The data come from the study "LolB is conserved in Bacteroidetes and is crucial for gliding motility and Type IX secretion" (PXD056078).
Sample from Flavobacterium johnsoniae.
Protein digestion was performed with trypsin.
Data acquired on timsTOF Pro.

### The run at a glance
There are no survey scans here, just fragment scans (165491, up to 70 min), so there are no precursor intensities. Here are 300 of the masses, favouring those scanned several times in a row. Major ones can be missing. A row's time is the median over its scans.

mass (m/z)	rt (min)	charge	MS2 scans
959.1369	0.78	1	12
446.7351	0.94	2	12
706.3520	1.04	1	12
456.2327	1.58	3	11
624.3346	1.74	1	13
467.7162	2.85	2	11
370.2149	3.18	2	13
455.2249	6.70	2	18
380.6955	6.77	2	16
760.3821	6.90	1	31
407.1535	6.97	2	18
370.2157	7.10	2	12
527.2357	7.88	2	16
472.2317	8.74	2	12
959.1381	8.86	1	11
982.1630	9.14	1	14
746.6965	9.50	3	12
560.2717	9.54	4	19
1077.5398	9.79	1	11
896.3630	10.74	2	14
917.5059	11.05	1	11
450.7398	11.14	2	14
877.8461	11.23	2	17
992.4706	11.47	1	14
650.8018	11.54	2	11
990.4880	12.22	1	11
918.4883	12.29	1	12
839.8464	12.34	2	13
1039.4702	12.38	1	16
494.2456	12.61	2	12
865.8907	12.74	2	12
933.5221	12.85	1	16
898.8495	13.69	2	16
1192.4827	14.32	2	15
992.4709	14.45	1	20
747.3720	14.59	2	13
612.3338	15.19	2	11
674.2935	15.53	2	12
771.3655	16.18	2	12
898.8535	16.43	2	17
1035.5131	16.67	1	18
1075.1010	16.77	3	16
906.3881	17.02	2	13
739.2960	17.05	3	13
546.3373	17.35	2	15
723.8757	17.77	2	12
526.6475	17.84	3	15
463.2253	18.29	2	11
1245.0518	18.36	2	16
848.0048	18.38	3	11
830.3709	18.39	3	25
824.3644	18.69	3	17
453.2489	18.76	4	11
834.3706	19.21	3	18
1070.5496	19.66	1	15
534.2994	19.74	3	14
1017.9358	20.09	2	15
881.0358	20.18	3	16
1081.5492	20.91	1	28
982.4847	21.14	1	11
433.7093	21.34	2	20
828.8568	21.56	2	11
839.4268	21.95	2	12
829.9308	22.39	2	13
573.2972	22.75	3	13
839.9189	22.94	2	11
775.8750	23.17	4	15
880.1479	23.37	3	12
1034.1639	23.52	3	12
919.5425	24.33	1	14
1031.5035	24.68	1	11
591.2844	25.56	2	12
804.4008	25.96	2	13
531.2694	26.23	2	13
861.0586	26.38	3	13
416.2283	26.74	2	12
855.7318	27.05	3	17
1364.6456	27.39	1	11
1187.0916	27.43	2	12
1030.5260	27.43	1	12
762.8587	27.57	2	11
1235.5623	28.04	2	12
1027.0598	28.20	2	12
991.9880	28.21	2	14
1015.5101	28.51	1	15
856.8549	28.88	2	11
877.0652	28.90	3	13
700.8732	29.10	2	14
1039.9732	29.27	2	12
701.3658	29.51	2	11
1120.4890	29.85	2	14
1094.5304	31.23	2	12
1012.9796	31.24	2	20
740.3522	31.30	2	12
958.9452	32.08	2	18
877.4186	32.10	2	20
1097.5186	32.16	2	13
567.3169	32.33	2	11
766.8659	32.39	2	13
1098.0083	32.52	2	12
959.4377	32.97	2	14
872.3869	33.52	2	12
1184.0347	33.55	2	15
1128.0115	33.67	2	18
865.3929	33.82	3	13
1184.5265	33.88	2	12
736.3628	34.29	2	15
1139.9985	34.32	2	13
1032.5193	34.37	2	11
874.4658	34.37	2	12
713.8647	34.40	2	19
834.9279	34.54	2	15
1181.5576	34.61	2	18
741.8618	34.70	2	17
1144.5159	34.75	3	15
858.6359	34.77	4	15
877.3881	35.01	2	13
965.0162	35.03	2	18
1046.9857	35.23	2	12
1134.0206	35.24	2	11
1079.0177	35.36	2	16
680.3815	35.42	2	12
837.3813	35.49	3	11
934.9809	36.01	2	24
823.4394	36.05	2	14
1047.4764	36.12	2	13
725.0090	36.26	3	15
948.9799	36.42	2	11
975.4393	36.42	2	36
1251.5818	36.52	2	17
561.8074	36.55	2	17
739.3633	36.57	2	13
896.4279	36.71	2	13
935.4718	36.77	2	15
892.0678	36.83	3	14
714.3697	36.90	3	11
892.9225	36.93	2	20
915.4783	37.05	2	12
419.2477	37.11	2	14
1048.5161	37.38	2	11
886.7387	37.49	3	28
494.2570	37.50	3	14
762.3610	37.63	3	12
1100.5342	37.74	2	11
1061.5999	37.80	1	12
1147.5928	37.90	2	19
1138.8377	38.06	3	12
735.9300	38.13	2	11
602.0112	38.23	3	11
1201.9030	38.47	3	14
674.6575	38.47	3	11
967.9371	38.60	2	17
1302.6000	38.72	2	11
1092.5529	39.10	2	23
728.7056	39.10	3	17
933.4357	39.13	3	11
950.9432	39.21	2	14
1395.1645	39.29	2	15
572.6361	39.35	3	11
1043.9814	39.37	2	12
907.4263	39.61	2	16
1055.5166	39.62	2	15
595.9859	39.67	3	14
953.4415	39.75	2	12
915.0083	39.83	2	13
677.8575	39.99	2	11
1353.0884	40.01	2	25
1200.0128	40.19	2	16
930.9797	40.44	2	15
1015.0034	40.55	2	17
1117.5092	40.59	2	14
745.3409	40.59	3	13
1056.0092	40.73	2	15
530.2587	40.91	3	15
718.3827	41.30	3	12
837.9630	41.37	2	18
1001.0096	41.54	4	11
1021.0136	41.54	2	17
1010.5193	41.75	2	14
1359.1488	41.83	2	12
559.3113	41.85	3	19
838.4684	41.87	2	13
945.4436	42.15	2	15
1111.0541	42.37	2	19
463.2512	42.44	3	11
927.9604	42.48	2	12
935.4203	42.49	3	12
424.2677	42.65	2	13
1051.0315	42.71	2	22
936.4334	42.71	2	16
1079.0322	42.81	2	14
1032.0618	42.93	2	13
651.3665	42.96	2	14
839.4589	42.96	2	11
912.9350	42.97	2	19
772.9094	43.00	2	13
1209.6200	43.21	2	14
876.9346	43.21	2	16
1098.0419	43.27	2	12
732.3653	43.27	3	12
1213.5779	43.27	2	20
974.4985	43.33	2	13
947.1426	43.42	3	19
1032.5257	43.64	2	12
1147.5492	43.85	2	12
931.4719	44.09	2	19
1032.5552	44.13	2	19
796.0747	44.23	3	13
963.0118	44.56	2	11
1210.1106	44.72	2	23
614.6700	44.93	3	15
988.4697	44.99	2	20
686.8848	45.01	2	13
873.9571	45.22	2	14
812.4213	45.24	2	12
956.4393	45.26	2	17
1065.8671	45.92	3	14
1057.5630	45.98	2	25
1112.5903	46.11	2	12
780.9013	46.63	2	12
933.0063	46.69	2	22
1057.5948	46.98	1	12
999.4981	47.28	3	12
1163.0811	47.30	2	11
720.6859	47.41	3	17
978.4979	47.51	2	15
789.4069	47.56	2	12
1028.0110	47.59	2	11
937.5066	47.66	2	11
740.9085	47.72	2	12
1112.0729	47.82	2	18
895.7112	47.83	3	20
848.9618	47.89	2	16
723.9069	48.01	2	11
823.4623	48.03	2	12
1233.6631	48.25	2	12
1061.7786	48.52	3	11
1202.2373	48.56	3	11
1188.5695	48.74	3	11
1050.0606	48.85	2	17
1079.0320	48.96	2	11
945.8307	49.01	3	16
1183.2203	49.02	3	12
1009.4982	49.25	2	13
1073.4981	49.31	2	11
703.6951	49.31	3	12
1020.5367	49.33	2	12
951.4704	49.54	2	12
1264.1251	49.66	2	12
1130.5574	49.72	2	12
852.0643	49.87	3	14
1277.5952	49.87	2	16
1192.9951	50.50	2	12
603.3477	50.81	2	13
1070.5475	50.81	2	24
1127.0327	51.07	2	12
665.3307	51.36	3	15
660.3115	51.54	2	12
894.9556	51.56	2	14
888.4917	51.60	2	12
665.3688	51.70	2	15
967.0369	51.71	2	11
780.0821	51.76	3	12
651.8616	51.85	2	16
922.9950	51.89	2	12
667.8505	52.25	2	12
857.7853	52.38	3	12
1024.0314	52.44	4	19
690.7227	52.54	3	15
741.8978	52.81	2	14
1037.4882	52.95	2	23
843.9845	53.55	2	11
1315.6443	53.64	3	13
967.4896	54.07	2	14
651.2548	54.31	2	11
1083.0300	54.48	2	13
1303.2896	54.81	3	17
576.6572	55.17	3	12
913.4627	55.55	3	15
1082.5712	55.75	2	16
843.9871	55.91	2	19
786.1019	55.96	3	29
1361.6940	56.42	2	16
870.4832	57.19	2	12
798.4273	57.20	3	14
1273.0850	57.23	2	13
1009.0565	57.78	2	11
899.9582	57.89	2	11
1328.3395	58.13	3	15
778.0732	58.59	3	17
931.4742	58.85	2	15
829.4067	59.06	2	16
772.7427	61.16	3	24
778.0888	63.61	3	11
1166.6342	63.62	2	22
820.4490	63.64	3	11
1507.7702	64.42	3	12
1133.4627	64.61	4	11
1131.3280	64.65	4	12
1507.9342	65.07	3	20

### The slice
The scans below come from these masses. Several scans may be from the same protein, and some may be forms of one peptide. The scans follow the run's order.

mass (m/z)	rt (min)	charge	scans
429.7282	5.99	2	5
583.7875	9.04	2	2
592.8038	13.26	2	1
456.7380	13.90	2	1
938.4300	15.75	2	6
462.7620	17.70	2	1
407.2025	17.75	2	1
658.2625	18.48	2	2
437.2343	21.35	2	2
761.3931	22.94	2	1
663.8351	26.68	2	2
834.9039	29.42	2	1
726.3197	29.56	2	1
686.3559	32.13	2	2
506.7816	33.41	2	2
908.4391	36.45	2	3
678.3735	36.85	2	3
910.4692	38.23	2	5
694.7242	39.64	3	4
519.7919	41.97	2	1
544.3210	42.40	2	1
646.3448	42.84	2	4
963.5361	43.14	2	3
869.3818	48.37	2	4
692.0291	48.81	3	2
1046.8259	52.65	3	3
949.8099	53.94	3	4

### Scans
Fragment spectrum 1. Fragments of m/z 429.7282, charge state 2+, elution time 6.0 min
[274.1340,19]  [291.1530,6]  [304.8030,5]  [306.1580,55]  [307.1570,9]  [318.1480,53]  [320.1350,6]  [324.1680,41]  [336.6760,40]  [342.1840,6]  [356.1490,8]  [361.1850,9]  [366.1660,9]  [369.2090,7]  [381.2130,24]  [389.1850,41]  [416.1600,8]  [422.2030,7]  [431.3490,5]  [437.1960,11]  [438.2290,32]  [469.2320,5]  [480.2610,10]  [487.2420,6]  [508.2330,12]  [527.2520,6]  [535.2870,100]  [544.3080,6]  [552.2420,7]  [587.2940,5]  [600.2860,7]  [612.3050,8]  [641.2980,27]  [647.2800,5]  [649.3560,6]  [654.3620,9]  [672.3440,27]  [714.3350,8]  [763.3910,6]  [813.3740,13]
Peak assignments:
381.2130	y3
438.2290	y4
535.2870	y5
672.3440	y6
336.6760	y6(2+)
324.1680	b3
641.2980	b6
306.1580	b3-H2O
Candidate: SVHPGYAK (confident, 99%)
Protein: Peptidase T (pepT, A0A1M5PV13)

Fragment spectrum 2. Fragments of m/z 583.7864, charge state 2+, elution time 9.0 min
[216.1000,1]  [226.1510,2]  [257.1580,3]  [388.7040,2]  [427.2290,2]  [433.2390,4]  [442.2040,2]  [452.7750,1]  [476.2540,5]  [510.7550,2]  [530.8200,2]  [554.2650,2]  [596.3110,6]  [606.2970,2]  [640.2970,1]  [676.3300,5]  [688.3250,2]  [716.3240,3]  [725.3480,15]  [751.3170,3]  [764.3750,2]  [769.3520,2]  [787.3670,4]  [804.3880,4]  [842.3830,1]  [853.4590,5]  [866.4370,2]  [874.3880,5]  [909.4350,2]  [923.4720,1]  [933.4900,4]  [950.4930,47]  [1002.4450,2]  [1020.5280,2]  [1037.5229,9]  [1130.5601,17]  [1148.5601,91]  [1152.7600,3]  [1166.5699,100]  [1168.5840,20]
Peak assignments:
433.2390	y4
596.3110	y5
725.3480	y6
427.2290	y7(2+)
950.4930	y8
1037.5229	y9
510.7550	y9-NH3(2+)
716.3240	b6-H2O
787.3670	b7-H2O
874.3880	b8-H2O
1002.4450	b9-H2O
1166.5699	precursor
676.3300	int. PKEYAS
Candidate: ESPKEYASQK (confident, 99%)
Protein: Ferritin, Dps family protein (Fjoh_2320, A5FHH9)

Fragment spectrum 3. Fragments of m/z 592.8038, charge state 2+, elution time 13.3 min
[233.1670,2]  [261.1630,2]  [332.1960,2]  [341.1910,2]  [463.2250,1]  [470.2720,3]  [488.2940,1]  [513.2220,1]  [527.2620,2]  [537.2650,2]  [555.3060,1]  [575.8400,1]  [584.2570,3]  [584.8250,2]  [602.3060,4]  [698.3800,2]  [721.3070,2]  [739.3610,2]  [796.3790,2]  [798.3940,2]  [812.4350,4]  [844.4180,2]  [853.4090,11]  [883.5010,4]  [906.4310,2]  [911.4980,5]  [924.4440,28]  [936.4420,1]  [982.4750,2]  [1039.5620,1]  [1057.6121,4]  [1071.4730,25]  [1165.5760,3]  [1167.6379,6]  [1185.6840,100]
Peak assignments:
341.1910	y3
602.3060	y5
739.3610	y6
796.3790	y7
853.4090	y8
924.4440	y9
261.1630	b2
332.1960	b3
844.4180	b8
233.1670	a2
Candidate: IFAGGHNFHGK (confident, 99%)
Protein: Peptidase T (pepT, A0A1M5PV13)

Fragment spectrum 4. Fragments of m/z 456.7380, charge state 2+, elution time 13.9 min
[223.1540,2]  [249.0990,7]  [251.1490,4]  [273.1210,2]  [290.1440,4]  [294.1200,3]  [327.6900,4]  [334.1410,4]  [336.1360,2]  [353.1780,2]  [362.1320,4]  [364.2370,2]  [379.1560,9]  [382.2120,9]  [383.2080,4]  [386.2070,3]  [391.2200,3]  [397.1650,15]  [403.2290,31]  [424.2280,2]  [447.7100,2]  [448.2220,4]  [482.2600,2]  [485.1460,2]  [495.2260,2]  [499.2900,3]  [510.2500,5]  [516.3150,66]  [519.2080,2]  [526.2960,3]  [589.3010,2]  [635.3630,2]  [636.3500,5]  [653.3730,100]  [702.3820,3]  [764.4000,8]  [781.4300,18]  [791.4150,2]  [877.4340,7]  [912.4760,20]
Peak assignments:
290.1440	y2
403.2290	y3
516.3150	y4
653.3730	y5
781.4300	y6
391.2200	y6(2+)
397.1650	b3
510.2500	b4
273.1210	y2-NH3
386.2070	y3-NH3
499.2900	y4-NH3
635.3630	y5-H2O
636.3500	y5-NH3
764.4000	y6-NH3
382.2120	y6-H2O(2+)
379.1560	b3-H2O
448.2220	precursor-NH3(2+)
912.4760	precursor
223.1540	int. HI-CO
251.1490	int. HI
364.2370	int. HII
Candidate: MQHIIDR (confident, 99%)
Protein: Peptidase T (pepT, A0A1M5PV13)

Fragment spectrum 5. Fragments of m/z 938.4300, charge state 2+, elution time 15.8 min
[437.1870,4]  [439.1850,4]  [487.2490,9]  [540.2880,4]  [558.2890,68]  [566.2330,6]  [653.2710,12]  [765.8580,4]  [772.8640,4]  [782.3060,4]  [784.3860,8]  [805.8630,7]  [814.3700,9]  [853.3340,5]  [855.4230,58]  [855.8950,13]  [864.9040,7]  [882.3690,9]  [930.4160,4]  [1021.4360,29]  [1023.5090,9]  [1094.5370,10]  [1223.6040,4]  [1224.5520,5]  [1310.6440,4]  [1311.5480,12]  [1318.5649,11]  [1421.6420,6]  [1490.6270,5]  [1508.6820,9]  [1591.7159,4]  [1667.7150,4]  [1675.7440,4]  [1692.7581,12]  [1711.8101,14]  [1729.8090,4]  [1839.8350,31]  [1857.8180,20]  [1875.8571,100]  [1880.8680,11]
Peak assignments: none made
Candidate: none found

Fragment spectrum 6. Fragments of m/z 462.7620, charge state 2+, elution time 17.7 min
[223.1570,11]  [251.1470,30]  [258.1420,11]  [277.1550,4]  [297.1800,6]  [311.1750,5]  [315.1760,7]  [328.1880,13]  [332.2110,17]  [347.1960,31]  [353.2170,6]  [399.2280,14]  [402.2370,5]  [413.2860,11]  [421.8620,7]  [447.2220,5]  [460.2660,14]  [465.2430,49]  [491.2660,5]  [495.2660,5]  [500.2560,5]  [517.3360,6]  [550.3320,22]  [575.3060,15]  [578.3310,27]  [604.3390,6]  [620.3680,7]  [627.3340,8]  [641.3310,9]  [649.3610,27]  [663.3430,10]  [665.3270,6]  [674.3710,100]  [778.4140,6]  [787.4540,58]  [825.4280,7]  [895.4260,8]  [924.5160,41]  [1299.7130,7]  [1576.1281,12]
Peak assignments:
347.1960	y3
575.3060	y5
674.3710	y6
787.4540	y7
251.1470	b2
465.2430	b4
578.3310	b5
649.3610	b6
778.4140	b7
258.1420	y2-H2O
332.2110	b3-H2O
223.1570	a2
550.3320	a5
924.5160	precursor
328.1880	int. IVD
Candidate: HIVDIAEK (confident, 99%)
Protein: Peptidase T (pepT, A0A1M5PV13)

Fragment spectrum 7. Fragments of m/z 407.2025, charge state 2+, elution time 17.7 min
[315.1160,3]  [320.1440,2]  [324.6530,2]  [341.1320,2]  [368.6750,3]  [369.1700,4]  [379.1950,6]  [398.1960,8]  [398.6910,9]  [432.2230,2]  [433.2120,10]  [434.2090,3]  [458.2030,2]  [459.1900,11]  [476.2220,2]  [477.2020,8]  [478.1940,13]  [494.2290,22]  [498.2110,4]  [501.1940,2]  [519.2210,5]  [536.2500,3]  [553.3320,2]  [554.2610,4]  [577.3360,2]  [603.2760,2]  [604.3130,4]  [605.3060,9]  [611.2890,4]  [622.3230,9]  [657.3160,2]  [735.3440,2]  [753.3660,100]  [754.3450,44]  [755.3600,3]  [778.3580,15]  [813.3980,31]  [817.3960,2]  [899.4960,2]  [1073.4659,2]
Peak assignments: none made
Candidate: unknown

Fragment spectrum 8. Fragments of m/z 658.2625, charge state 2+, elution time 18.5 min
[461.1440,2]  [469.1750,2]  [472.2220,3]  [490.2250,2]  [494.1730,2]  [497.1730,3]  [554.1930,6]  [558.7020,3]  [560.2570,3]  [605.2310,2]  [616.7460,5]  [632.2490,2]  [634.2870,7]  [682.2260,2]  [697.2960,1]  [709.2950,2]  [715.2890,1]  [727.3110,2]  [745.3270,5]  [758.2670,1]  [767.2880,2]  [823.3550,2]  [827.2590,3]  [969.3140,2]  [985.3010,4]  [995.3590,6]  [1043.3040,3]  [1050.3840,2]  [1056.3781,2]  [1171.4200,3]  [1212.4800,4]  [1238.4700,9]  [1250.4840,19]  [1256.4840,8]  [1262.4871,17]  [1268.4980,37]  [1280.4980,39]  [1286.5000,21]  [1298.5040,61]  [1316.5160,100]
Peak assignments: none made
Candidate: unassigned

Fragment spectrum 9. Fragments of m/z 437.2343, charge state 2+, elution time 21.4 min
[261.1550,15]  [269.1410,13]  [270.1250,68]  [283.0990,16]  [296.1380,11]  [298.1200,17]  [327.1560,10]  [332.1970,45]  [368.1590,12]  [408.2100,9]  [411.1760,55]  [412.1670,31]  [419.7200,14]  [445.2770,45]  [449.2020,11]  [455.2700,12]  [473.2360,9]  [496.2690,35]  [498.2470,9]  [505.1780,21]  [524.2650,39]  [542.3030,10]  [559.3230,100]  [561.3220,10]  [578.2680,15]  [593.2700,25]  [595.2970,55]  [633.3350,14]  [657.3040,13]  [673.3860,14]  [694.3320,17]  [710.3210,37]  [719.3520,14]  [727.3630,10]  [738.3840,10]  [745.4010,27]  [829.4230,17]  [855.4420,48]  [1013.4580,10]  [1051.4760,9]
Peak assignments:
261.1550	y2
332.1970	y3
445.2770	y4
559.3230	y5
745.4010	y6
727.3630	b6
542.3030	y5-NH3
298.1200	b2-NH3
411.1760	b3-H2O
412.1670	b3-NH3
524.2650	b4-H2O
595.2970	b5-H2O
710.3210	b6-NH3
Candidate: QWNLANK (confident, 99%)
Protein: Peptidase T (pepT, A0A1M5PV13)

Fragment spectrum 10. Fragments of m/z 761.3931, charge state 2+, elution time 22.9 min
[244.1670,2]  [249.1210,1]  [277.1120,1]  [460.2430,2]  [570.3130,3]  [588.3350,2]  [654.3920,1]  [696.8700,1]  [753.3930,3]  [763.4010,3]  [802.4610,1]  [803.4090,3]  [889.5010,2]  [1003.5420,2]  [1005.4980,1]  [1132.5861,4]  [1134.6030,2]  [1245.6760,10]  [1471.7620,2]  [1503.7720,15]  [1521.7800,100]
Peak assignments:
244.1670	y2
460.2430	y4
588.3350	y5
802.4610	y7
889.5010	y8
1003.5420	y9
1132.5861	y10
1245.6760	y11
696.8700	y12(2+)
249.1210	a2
1521.7800	precursor
Candidate: EFIENSTLKESPK (confident, 99%)
Protein: Ferritin, Dps family protein (Fjoh_2320, A5FHH9)

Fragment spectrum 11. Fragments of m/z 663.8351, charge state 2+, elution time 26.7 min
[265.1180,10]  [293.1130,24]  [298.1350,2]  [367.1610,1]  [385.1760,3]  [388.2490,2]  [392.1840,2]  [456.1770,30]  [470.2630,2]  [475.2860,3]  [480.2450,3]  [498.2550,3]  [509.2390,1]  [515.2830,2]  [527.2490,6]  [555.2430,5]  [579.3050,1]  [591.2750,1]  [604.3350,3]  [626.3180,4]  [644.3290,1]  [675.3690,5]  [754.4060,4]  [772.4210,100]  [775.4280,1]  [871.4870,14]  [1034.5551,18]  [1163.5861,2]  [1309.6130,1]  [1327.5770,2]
Peak assignments:
388.2490	y3
475.2860	y4
604.3350	y5
675.3690	y6
772.4210	y7
871.4870	y8
1034.5551	y9
1163.5861	y10
293.1130	b2
456.1770	b3
555.2430	b4
754.4060	y7-H2O
265.1180	a2
527.2490	a4
392.1840	int. EYV
498.2550	int. PAESI
626.3180	int. PAESIQ
Candidate: YEYVPAESIQK (confident, 99%)
Protein: Peptidase T (pepT, A0A1M5PV13)

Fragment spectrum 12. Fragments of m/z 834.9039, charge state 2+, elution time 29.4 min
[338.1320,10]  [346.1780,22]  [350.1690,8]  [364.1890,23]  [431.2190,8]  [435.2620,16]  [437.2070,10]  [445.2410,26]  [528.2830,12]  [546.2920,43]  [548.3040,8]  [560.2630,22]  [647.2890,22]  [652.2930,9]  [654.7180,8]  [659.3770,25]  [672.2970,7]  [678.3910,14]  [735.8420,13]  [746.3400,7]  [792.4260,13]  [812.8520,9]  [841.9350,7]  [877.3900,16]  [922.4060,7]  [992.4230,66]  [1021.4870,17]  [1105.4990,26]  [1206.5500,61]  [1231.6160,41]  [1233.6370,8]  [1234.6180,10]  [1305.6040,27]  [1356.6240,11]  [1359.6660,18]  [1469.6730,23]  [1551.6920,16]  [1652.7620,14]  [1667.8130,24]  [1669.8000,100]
Peak assignments:
445.2410	y4
560.2630	y5
647.2890	y6
877.3900	y8
992.4230	y9
1105.4990	y10
1206.5500	y11
1305.6040	y12
364.1890	b3
792.4260	b7
346.1780	b3-H2O
546.2920	b5-H2O
659.3770	b6-H2O
350.1690	int. SYV
Candidate: ISYVTIDTESDPNSK (confident, 99%)
Protein: Peptidase T (pepT, A0A1M5PV13)

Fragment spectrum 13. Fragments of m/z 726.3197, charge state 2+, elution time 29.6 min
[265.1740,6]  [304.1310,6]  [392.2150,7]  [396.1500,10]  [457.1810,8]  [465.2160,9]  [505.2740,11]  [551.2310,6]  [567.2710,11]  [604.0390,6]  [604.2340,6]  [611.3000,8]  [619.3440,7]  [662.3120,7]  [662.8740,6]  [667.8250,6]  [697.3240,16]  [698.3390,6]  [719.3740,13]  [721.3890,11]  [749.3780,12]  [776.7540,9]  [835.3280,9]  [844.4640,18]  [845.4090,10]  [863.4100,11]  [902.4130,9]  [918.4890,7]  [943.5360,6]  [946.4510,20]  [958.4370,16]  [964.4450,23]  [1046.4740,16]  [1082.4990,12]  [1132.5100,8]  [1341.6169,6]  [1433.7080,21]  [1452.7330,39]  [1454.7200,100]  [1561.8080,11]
Peak assignments: none made
Candidate: unassigned

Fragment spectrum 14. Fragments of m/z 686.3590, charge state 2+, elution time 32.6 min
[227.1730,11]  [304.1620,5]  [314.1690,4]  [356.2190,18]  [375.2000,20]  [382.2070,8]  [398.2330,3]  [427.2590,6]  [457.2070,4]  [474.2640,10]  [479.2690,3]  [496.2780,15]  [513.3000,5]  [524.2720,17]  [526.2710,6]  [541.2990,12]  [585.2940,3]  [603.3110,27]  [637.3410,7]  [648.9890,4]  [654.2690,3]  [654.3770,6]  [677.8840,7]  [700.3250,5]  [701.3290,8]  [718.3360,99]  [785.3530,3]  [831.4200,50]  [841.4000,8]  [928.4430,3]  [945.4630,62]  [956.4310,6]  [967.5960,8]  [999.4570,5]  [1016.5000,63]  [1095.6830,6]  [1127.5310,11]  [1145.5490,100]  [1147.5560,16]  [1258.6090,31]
Peak assignments:
304.1620	y2
375.2000	y3
474.2640	y4
603.3110	y5
718.3360	y6
831.4200	y7
945.4630	y8
1016.5000	y9
1145.5490	y10
1258.6090	y11
227.1730	b2
356.2190	b3
427.2590	b4
541.2990	b5
654.3770	b6
585.2940	y5-H2O
700.3250	y6-H2O
928.4430	y8-NH3
999.4570	y9-NH3
1127.5310	y10-H2O
524.2720	b5-NH3
513.3000	a5
314.1690	int. LEA
Candidate: ILEANIDEVAER (confident, 99%)
Protein: Ferritin, Dps family protein (Fjoh_2320, A5FHH9)

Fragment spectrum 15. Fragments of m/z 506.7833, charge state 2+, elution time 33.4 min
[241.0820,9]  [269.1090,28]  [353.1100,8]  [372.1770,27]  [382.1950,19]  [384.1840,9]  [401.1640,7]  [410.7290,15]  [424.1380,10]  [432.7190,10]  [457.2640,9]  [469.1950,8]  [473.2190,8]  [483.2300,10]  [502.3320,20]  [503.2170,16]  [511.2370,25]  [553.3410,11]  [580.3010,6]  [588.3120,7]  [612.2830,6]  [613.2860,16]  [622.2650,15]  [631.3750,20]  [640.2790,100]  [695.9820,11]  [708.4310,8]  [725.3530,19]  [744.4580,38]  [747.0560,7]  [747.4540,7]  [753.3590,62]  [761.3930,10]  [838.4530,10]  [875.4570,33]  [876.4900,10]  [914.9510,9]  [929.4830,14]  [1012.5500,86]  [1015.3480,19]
Peak assignments:
502.3320	y4
631.3750	y5
744.4580	y6
269.1090	b2
382.1950	b3
511.2370	b4
640.2790	b5
753.3590	b6
622.2650	b5-H2O
612.2830	a5
372.1770	int. LEE
Candidate: HMLEELLK (confident, 99%)
Protein: Ferritin, Dps family protein (Fjoh_2320, A5FHH9)

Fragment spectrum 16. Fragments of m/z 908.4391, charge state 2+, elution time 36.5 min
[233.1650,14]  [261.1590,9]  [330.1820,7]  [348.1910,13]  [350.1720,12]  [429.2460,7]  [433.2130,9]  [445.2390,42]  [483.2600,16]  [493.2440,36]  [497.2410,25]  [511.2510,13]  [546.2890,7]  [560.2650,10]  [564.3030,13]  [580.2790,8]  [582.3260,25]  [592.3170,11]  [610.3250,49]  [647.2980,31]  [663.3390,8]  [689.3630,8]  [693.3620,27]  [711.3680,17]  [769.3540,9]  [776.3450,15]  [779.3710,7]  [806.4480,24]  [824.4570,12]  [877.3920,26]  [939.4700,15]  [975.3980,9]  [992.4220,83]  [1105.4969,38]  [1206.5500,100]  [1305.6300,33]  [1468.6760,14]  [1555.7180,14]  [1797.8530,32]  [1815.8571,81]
Relative to scan 12, this peptide measures about 147.07 Da heavier. Recurring here: that scan's y4, y5, y6, y8, y9, y10, y11 and y12. Moved by the same mass: scan 12's b3 to 511.2510 (b4 here).
Peak assignments:
445.2390	y4
560.2650	y5
647.2980	y6
776.3450	y7
877.3920	y8
992.4220	y9
1105.4969	y10
1206.5500	y11
1305.6300	y12
1555.7180	y14
261.1590	b2
348.1910	b3
511.2510	b4
610.3250	b5
711.3680	b6
824.4570	b7
939.4700	b8
1468.6760	b13
975.3980	y9-NH3
769.3540	y14-H2O(2+)
330.1820	b3-H2O
493.2440	b4-H2O
592.3170	b5-H2O
693.3620	b6-H2O
806.4480	b7-H2O
233.1650	a2
483.2600	a4
582.3260	a5
1815.8571	precursor
350.1720	int. SYV
Candidate: FISYVTIDTESDPNSK (confident, 99%)
Protein: Peptidase T (pepT, A0A1M5PV13)

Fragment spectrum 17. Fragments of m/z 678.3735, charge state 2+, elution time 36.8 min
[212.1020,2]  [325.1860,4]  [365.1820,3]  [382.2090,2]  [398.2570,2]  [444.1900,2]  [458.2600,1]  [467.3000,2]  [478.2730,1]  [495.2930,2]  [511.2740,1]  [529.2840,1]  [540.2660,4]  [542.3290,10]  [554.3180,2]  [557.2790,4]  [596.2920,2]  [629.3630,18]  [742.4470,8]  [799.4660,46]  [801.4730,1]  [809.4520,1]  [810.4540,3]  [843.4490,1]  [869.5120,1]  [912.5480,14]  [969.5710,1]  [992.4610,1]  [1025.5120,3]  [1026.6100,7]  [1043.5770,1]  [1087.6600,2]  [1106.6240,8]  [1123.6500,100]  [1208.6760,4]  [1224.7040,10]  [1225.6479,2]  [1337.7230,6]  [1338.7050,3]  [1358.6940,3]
Peak assignments:
542.3290	y5
629.3630	y6
742.4470	y7
799.4660	y8
912.5480	y9
1026.6100	y10
1123.6500	y11
1224.7040	y12
444.1900	b4
557.2790	b5
1106.6240	y11-NH3
596.2920	b6-H2O
529.2840	a5
212.1020	int. PN
325.1860	int. PNI
382.2090	int. PNIG
495.2930	int. PNIGI
Candidate: MTPNIGISPANLK (confident, 99%)
Protein: Ferritin, Dps family protein (Fjoh_2320, A5FHH9)

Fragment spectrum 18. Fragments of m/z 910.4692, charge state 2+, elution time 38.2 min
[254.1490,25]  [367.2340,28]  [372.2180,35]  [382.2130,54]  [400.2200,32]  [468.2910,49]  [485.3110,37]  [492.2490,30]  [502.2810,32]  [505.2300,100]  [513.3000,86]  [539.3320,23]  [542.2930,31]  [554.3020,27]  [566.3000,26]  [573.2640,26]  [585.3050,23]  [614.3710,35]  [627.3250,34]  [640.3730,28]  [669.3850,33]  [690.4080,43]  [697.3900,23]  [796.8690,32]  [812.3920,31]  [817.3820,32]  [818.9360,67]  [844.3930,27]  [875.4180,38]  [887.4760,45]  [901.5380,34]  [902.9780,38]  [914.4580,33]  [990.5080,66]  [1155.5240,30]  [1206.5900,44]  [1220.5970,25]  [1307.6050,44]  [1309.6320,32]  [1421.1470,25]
Peak assignments:
505.2300	y5
990.5080	y10
1206.5900	y12
400.2200	b4
513.3000	b5
382.2130	b4-H2O
697.3900	b7-H2O
485.3110	a5
Candidate: GQTIITTDGTTLLGADDK (fairly confident, 90%)
Protein: Peptidase T (pepT, A0A1M5PV13)

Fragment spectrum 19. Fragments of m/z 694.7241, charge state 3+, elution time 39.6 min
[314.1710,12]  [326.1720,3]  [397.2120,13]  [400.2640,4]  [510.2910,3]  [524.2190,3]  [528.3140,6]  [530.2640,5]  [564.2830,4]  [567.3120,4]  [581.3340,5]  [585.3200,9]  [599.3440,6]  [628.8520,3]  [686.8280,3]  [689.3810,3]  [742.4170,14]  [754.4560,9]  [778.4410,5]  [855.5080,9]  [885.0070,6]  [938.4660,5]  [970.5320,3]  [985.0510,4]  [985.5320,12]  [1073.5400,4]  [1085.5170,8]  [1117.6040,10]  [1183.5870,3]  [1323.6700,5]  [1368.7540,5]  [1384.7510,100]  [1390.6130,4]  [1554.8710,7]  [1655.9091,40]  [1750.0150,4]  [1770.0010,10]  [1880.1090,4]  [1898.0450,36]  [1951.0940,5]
Peak assignments:
400.2640	y3
754.4560	y6
855.5080	y7
970.5320	y8
1117.6040	y9
1384.7510	y12
742.4170	y13(2+)
1554.8710	y14
1655.9091	y15
885.0070	y16(2+)
1898.0450	y17
985.0510	y18(2+)
314.1710	b3
599.3440	b6
1951.0940	y18-H2O
510.2910	b5-H2O
581.3340	b6-H2O
530.2640	int. PGIFD
Candidate: IAELTAVPGIFDTPEKPKR (confident, 99%)
Protein: Peptidase T (pepT, A0A1M5PV13)

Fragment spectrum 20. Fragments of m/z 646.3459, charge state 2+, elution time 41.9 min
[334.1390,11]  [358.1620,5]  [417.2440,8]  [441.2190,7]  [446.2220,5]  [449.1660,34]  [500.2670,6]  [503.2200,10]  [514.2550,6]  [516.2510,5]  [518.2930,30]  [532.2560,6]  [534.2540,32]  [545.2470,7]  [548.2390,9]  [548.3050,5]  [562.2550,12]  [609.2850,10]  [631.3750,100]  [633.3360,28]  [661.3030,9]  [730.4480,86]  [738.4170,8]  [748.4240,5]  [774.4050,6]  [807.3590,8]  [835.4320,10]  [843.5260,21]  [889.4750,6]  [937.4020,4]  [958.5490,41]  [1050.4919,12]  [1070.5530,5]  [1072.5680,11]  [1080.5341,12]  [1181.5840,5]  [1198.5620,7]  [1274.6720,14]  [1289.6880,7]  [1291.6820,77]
Peak assignments:
417.2440	y3
518.2930	y4
631.3750	y5
730.4480	y6
843.5260	y7
958.5490	y8
334.1390	b3
449.1660	b4
562.2550	b5
774.4050	b7
534.2540	a5
1291.6820	precursor
358.1620	int. EDI
Candidate: FGEDIVITEIR (confident, 99%)
Protein: Peptidase T (pepT, A0A1M5PV13)

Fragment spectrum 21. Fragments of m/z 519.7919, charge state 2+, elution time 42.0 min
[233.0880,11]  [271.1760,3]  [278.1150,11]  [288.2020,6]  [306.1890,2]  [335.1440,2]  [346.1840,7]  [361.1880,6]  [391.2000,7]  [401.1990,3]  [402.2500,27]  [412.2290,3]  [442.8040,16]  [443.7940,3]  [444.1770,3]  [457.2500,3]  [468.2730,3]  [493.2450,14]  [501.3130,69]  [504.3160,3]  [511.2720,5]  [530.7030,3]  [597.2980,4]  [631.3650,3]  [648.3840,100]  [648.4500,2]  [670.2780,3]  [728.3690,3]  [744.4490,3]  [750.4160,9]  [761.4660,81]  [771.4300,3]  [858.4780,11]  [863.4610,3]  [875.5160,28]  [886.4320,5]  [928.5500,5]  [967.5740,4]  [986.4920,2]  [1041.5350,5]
Peak assignments:
288.2020	y2
402.2500	y3
501.3130	y4
648.3840	y5
761.4660	y6
875.5160	y7
278.1150	b2
391.2000	b3
271.1760	y2-NH3
631.3650	y5-NH3
744.4490	y6-NH3
858.4780	y7-NH3
511.2720	precursor-NH3(2+)
361.1880	int. FVN
Candidate: YNLFVNLR (confident, 99%)
Protein: Gliding motility lipoprotein GldH (gldH, Q8KRP0)

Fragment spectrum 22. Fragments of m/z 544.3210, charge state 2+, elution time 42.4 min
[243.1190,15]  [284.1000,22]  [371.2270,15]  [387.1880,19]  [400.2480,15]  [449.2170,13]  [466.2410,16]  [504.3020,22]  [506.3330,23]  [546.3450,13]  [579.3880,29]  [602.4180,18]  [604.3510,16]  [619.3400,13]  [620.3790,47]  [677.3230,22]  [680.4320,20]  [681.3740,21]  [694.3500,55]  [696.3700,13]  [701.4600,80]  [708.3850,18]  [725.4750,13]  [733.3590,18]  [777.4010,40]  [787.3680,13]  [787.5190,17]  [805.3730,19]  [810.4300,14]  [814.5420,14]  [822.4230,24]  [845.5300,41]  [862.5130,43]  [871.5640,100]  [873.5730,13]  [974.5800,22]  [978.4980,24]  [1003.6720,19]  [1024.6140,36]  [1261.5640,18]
Peak assignments:
701.4600	y6
814.5420	y7
871.5640	y8
387.1880	b4
371.2270	y3-NH3
810.4300	b8-H2O
Candidate: DTGLSIIQLK (fairly confident, 90%)
Protein: DNA 3'-5' helicase (SAMN05444388_109116, A0A1M5S5M4)

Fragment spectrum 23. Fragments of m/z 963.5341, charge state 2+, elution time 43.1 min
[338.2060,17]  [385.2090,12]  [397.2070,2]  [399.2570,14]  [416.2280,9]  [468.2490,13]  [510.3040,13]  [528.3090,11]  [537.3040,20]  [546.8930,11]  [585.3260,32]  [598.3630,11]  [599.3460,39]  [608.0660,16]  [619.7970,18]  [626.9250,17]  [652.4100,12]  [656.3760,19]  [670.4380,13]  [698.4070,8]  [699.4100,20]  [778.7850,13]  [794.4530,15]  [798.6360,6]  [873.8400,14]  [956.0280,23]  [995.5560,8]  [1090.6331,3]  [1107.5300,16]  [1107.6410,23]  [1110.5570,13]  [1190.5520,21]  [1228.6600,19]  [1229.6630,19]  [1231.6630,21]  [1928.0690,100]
Against scan 19, the neutral mass is about 156.10 Da lighter. Shared peaks include that scan's b6. Moved by the same mass: that scan's y6 to 598.3630 (y5 here), y7 to 699.4100 (y6 here), y12 to 1228.6600 (y11 here).
Peak assignments:
598.3630	y5
699.4100	y6
1228.6600	y11
528.3090	b5
599.3460	b6
698.4070	b7
510.3040	b5-H2O
1229.6630	y11 isotope
Candidate: IAELTAVPGIFDTPEKPK (fairly confident, 90%)
Protein: Peptidase T (pepT, A0A1M5PV13)

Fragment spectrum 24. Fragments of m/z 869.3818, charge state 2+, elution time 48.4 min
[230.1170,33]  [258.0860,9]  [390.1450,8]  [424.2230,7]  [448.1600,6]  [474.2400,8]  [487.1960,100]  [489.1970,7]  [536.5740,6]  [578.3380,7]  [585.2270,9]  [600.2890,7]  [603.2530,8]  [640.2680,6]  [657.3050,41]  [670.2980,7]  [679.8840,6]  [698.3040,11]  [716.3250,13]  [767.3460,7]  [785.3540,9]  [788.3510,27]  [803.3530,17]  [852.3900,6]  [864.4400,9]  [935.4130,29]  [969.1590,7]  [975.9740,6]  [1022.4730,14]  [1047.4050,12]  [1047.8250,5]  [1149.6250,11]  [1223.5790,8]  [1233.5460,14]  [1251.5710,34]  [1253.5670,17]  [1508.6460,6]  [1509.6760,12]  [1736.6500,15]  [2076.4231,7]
Peak assignments:
230.1170	y2
390.1450	y3
487.1960	y4
600.2890	y5
657.3050	y6
788.3510	y7
935.4130	y8
716.3250	b8
803.3530	b9
1251.5710	b13
1508.6460	b15
640.2680	y6-NH3
585.2270	b7-H2O
698.3040	b8-H2O
785.3540	b9-H2O
1233.5460	b13-H2O
1223.5790	a13
Candidate: GGTDGSQLSFMGLPC[Carbamidomethyl]PN (confident, 99%)
Protein: Peptidase T (pepT, A0A1M5PV13)

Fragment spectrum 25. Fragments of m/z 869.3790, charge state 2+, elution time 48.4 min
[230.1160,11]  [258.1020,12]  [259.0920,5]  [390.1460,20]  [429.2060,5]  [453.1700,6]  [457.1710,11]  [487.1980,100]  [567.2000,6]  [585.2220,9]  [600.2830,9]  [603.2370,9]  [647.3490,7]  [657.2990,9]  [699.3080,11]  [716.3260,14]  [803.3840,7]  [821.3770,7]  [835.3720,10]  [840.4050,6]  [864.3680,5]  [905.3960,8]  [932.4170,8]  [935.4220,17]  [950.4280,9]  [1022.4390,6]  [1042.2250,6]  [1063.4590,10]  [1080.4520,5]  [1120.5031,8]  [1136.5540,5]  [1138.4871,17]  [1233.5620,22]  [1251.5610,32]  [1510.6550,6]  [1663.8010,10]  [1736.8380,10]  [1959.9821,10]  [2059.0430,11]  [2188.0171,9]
The same precursor as scan 24 and at about the same time. Recurring here: scan 24's b8, b13, y2, y3, y4, y5, y6 and y8.
Peak assignments:
230.1160	y2
390.1460	y3
487.1980	y4
600.2830	y5
657.2990	y6
935.4220	y8
1022.4390	y9
603.2370	b7
716.3260	b8
950.4280	b10
1138.4871	b12
1251.5610	b13
457.1710	b6-H2O
585.2220	b7-H2O
699.3080	b8-NH3
932.4170	b10-H2O
1063.4590	b11-H2O
1233.5620	b13-H2O
Candidate: GGTDGSQLSFMGLPC[Carbamidomethyl]PN (confident, 99%)
Protein: Peptidase T (pepT, A0A1M5PV13)

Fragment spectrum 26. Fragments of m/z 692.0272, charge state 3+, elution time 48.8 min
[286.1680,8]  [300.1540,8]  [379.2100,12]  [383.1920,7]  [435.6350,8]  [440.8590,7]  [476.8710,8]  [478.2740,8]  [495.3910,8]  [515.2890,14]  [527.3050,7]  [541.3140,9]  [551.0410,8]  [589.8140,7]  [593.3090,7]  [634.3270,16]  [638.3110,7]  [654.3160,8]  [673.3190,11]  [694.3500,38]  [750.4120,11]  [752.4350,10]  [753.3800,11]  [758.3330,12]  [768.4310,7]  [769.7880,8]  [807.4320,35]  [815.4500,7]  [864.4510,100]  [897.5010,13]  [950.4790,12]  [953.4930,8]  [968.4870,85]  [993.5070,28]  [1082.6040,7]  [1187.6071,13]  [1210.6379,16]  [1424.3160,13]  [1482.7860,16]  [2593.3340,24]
Peak assignments:
379.2100	y3
478.2740	y4
593.3090	y5
694.3500	y6
807.4320	y7
864.4510	y8
993.5070	y9
515.2890	b5
768.4310	b8
968.4870	b10
1210.6379	b12
634.3270	b13(2+)
950.4790	b19(2+)
750.4120	b8-H2O
300.1540	int. VEA
383.1920	int. PGVE
Candidate: ESGKIPGVEALEGITDVGFR (confident, 99%)
Protein: Gliding motility lipoprotein GldH (gldH, Q8KRP0)

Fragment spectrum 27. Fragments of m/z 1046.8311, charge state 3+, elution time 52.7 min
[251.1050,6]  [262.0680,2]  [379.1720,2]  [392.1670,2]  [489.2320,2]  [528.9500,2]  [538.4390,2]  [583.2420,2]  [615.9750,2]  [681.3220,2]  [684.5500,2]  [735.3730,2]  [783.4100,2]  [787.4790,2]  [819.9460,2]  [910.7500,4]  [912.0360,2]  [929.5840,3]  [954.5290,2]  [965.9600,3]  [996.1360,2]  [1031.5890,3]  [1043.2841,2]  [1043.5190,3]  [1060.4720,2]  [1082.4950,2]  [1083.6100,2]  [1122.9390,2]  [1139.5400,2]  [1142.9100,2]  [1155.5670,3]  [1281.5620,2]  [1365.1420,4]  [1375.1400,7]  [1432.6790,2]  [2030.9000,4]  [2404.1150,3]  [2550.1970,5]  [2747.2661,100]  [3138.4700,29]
Peak assignments:
783.4100	y6
965.9600	y18(2+)
2404.1150	y22
2747.2661	y25
489.2320	b4
735.3730	b6
1365.1420	y25-H2O(2+)
251.1050	a2
3138.4700	precursor
Candidate: DYIPVFENETNDAGSADFVTGLLQEHEK (tentative, 60%)
Protein: Ferritin, Dps family protein (Fjoh_2320, A5FHH9), if the peptide is right

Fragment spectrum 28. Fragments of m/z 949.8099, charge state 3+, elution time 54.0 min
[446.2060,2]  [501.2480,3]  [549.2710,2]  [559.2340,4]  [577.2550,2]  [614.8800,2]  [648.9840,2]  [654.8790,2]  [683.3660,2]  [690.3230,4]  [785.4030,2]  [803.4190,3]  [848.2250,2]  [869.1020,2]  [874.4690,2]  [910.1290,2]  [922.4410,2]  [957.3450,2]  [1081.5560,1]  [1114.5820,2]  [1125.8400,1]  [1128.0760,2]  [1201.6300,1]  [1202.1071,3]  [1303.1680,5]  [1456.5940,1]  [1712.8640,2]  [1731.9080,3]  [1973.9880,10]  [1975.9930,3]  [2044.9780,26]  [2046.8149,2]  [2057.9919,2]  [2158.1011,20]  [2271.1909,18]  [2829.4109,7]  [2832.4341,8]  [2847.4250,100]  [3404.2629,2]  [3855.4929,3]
Peak assignments:
1114.5820	y10
1973.9880	y17
2044.9780	y18
2158.1011	y19
2271.1909	y20
1201.6300	y21(2+)
446.2060	b4
577.2550	b5
690.3230	b6
803.4190	b7
874.4690	b8
549.2710	y10-NH3(2+)
1712.8640	y15-H2O
559.2340	b5-H2O
785.4030	b7-H2O
2847.4250	precursor
Candidate: MINSMLLANEFINELPKGETPQETK (fairly confident, 90%)
Protein: Peptidase T (pepT, A0A1M5PV13)

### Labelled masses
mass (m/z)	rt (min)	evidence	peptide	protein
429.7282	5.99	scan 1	SVHPGYAK	pepT
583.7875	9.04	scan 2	ESPKEYASQK	Ferritin, Dps family protein (A5FHH9)
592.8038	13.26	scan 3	IFAGGHNFHGK	pepT
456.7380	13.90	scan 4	MQHIIDR	pepT
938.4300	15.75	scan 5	unlabelled	-
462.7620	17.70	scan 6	HIVDIAEK	pepT
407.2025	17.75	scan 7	unlabelled	-
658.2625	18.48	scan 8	unlabelled	-
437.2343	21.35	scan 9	QWNLANK	pepT
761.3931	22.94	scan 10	EFIENSTLKESPK	Ferritin, Dps family protein (A5FHH9)
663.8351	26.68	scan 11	YEYVPAESIQK	pepT
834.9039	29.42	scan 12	ISYVTIDTESDPNSK	pepT
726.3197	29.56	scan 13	unlabelled	-
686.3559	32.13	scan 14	ILEANIDEVAER	Ferritin, Dps family protein (A5FHH9)
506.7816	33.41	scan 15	HMLEELLK	Ferritin, Dps family protein (A5FHH9)
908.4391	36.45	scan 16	FISYVTIDTESDPNSK	pepT
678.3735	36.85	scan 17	MTPNIGISPANLK	Ferritin, Dps family protein (A5FHH9)
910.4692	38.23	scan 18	GQTIITTDGTTLLGADDK	pepT
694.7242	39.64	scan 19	IAELTAVPGIFDTPEKPKR	pepT
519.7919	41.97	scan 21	YNLFVNLR	gldH
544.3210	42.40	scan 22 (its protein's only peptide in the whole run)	DTGLSIIQLK	DNA 3'-5' helicase (A0A1M5S5M4) (rests on one peptide)
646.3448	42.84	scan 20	FGEDIVITEIR	pepT
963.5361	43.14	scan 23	IAELTAVPGIFDTPEKPK	pepT
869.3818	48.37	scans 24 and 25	GGTDGSQLSFMGLPC[Carbamidomethyl]PN	pepT
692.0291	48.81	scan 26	ESGKIPGVEALEGITDVGFR	gldH
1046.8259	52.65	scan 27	DYIPVFENETNDAGSADFVTGLLQEHEK (uncertain)	Ferritin, Dps family protein (A5FHH9), if the peptide is right
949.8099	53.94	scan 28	MINSMLLANEFINELPKGETPQETK	pepT

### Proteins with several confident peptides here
- Scans 1, 3, 4, 6, 9, 11, 12, 16, 18, 19, 20, 23, 24, 25 and 28: 14 peptides of Peptidase T (pepT, A0A1M5PV13). These scans cover residues 1-23, 31-37, 126-143, 223-230, 233-257, 311-321, 336-343, 359-397 and 405-423 of its 425 residues.
- Scans 2, 10, 14, 15 and 17: 5 peptides of Ferritin, Dps family protein (Fjoh_2320, A5FHH9). These scans cover residues 1-13, 58-69 and 83-109 of its 157 residues. Scan 27 may belong here too.
- Scans 21 and 26: 2 peptides of Gliding motility lipoprotein GldH (gldH, Q8KRP0). These scans cover residues 54-61 and 135-154 of its 159 residues.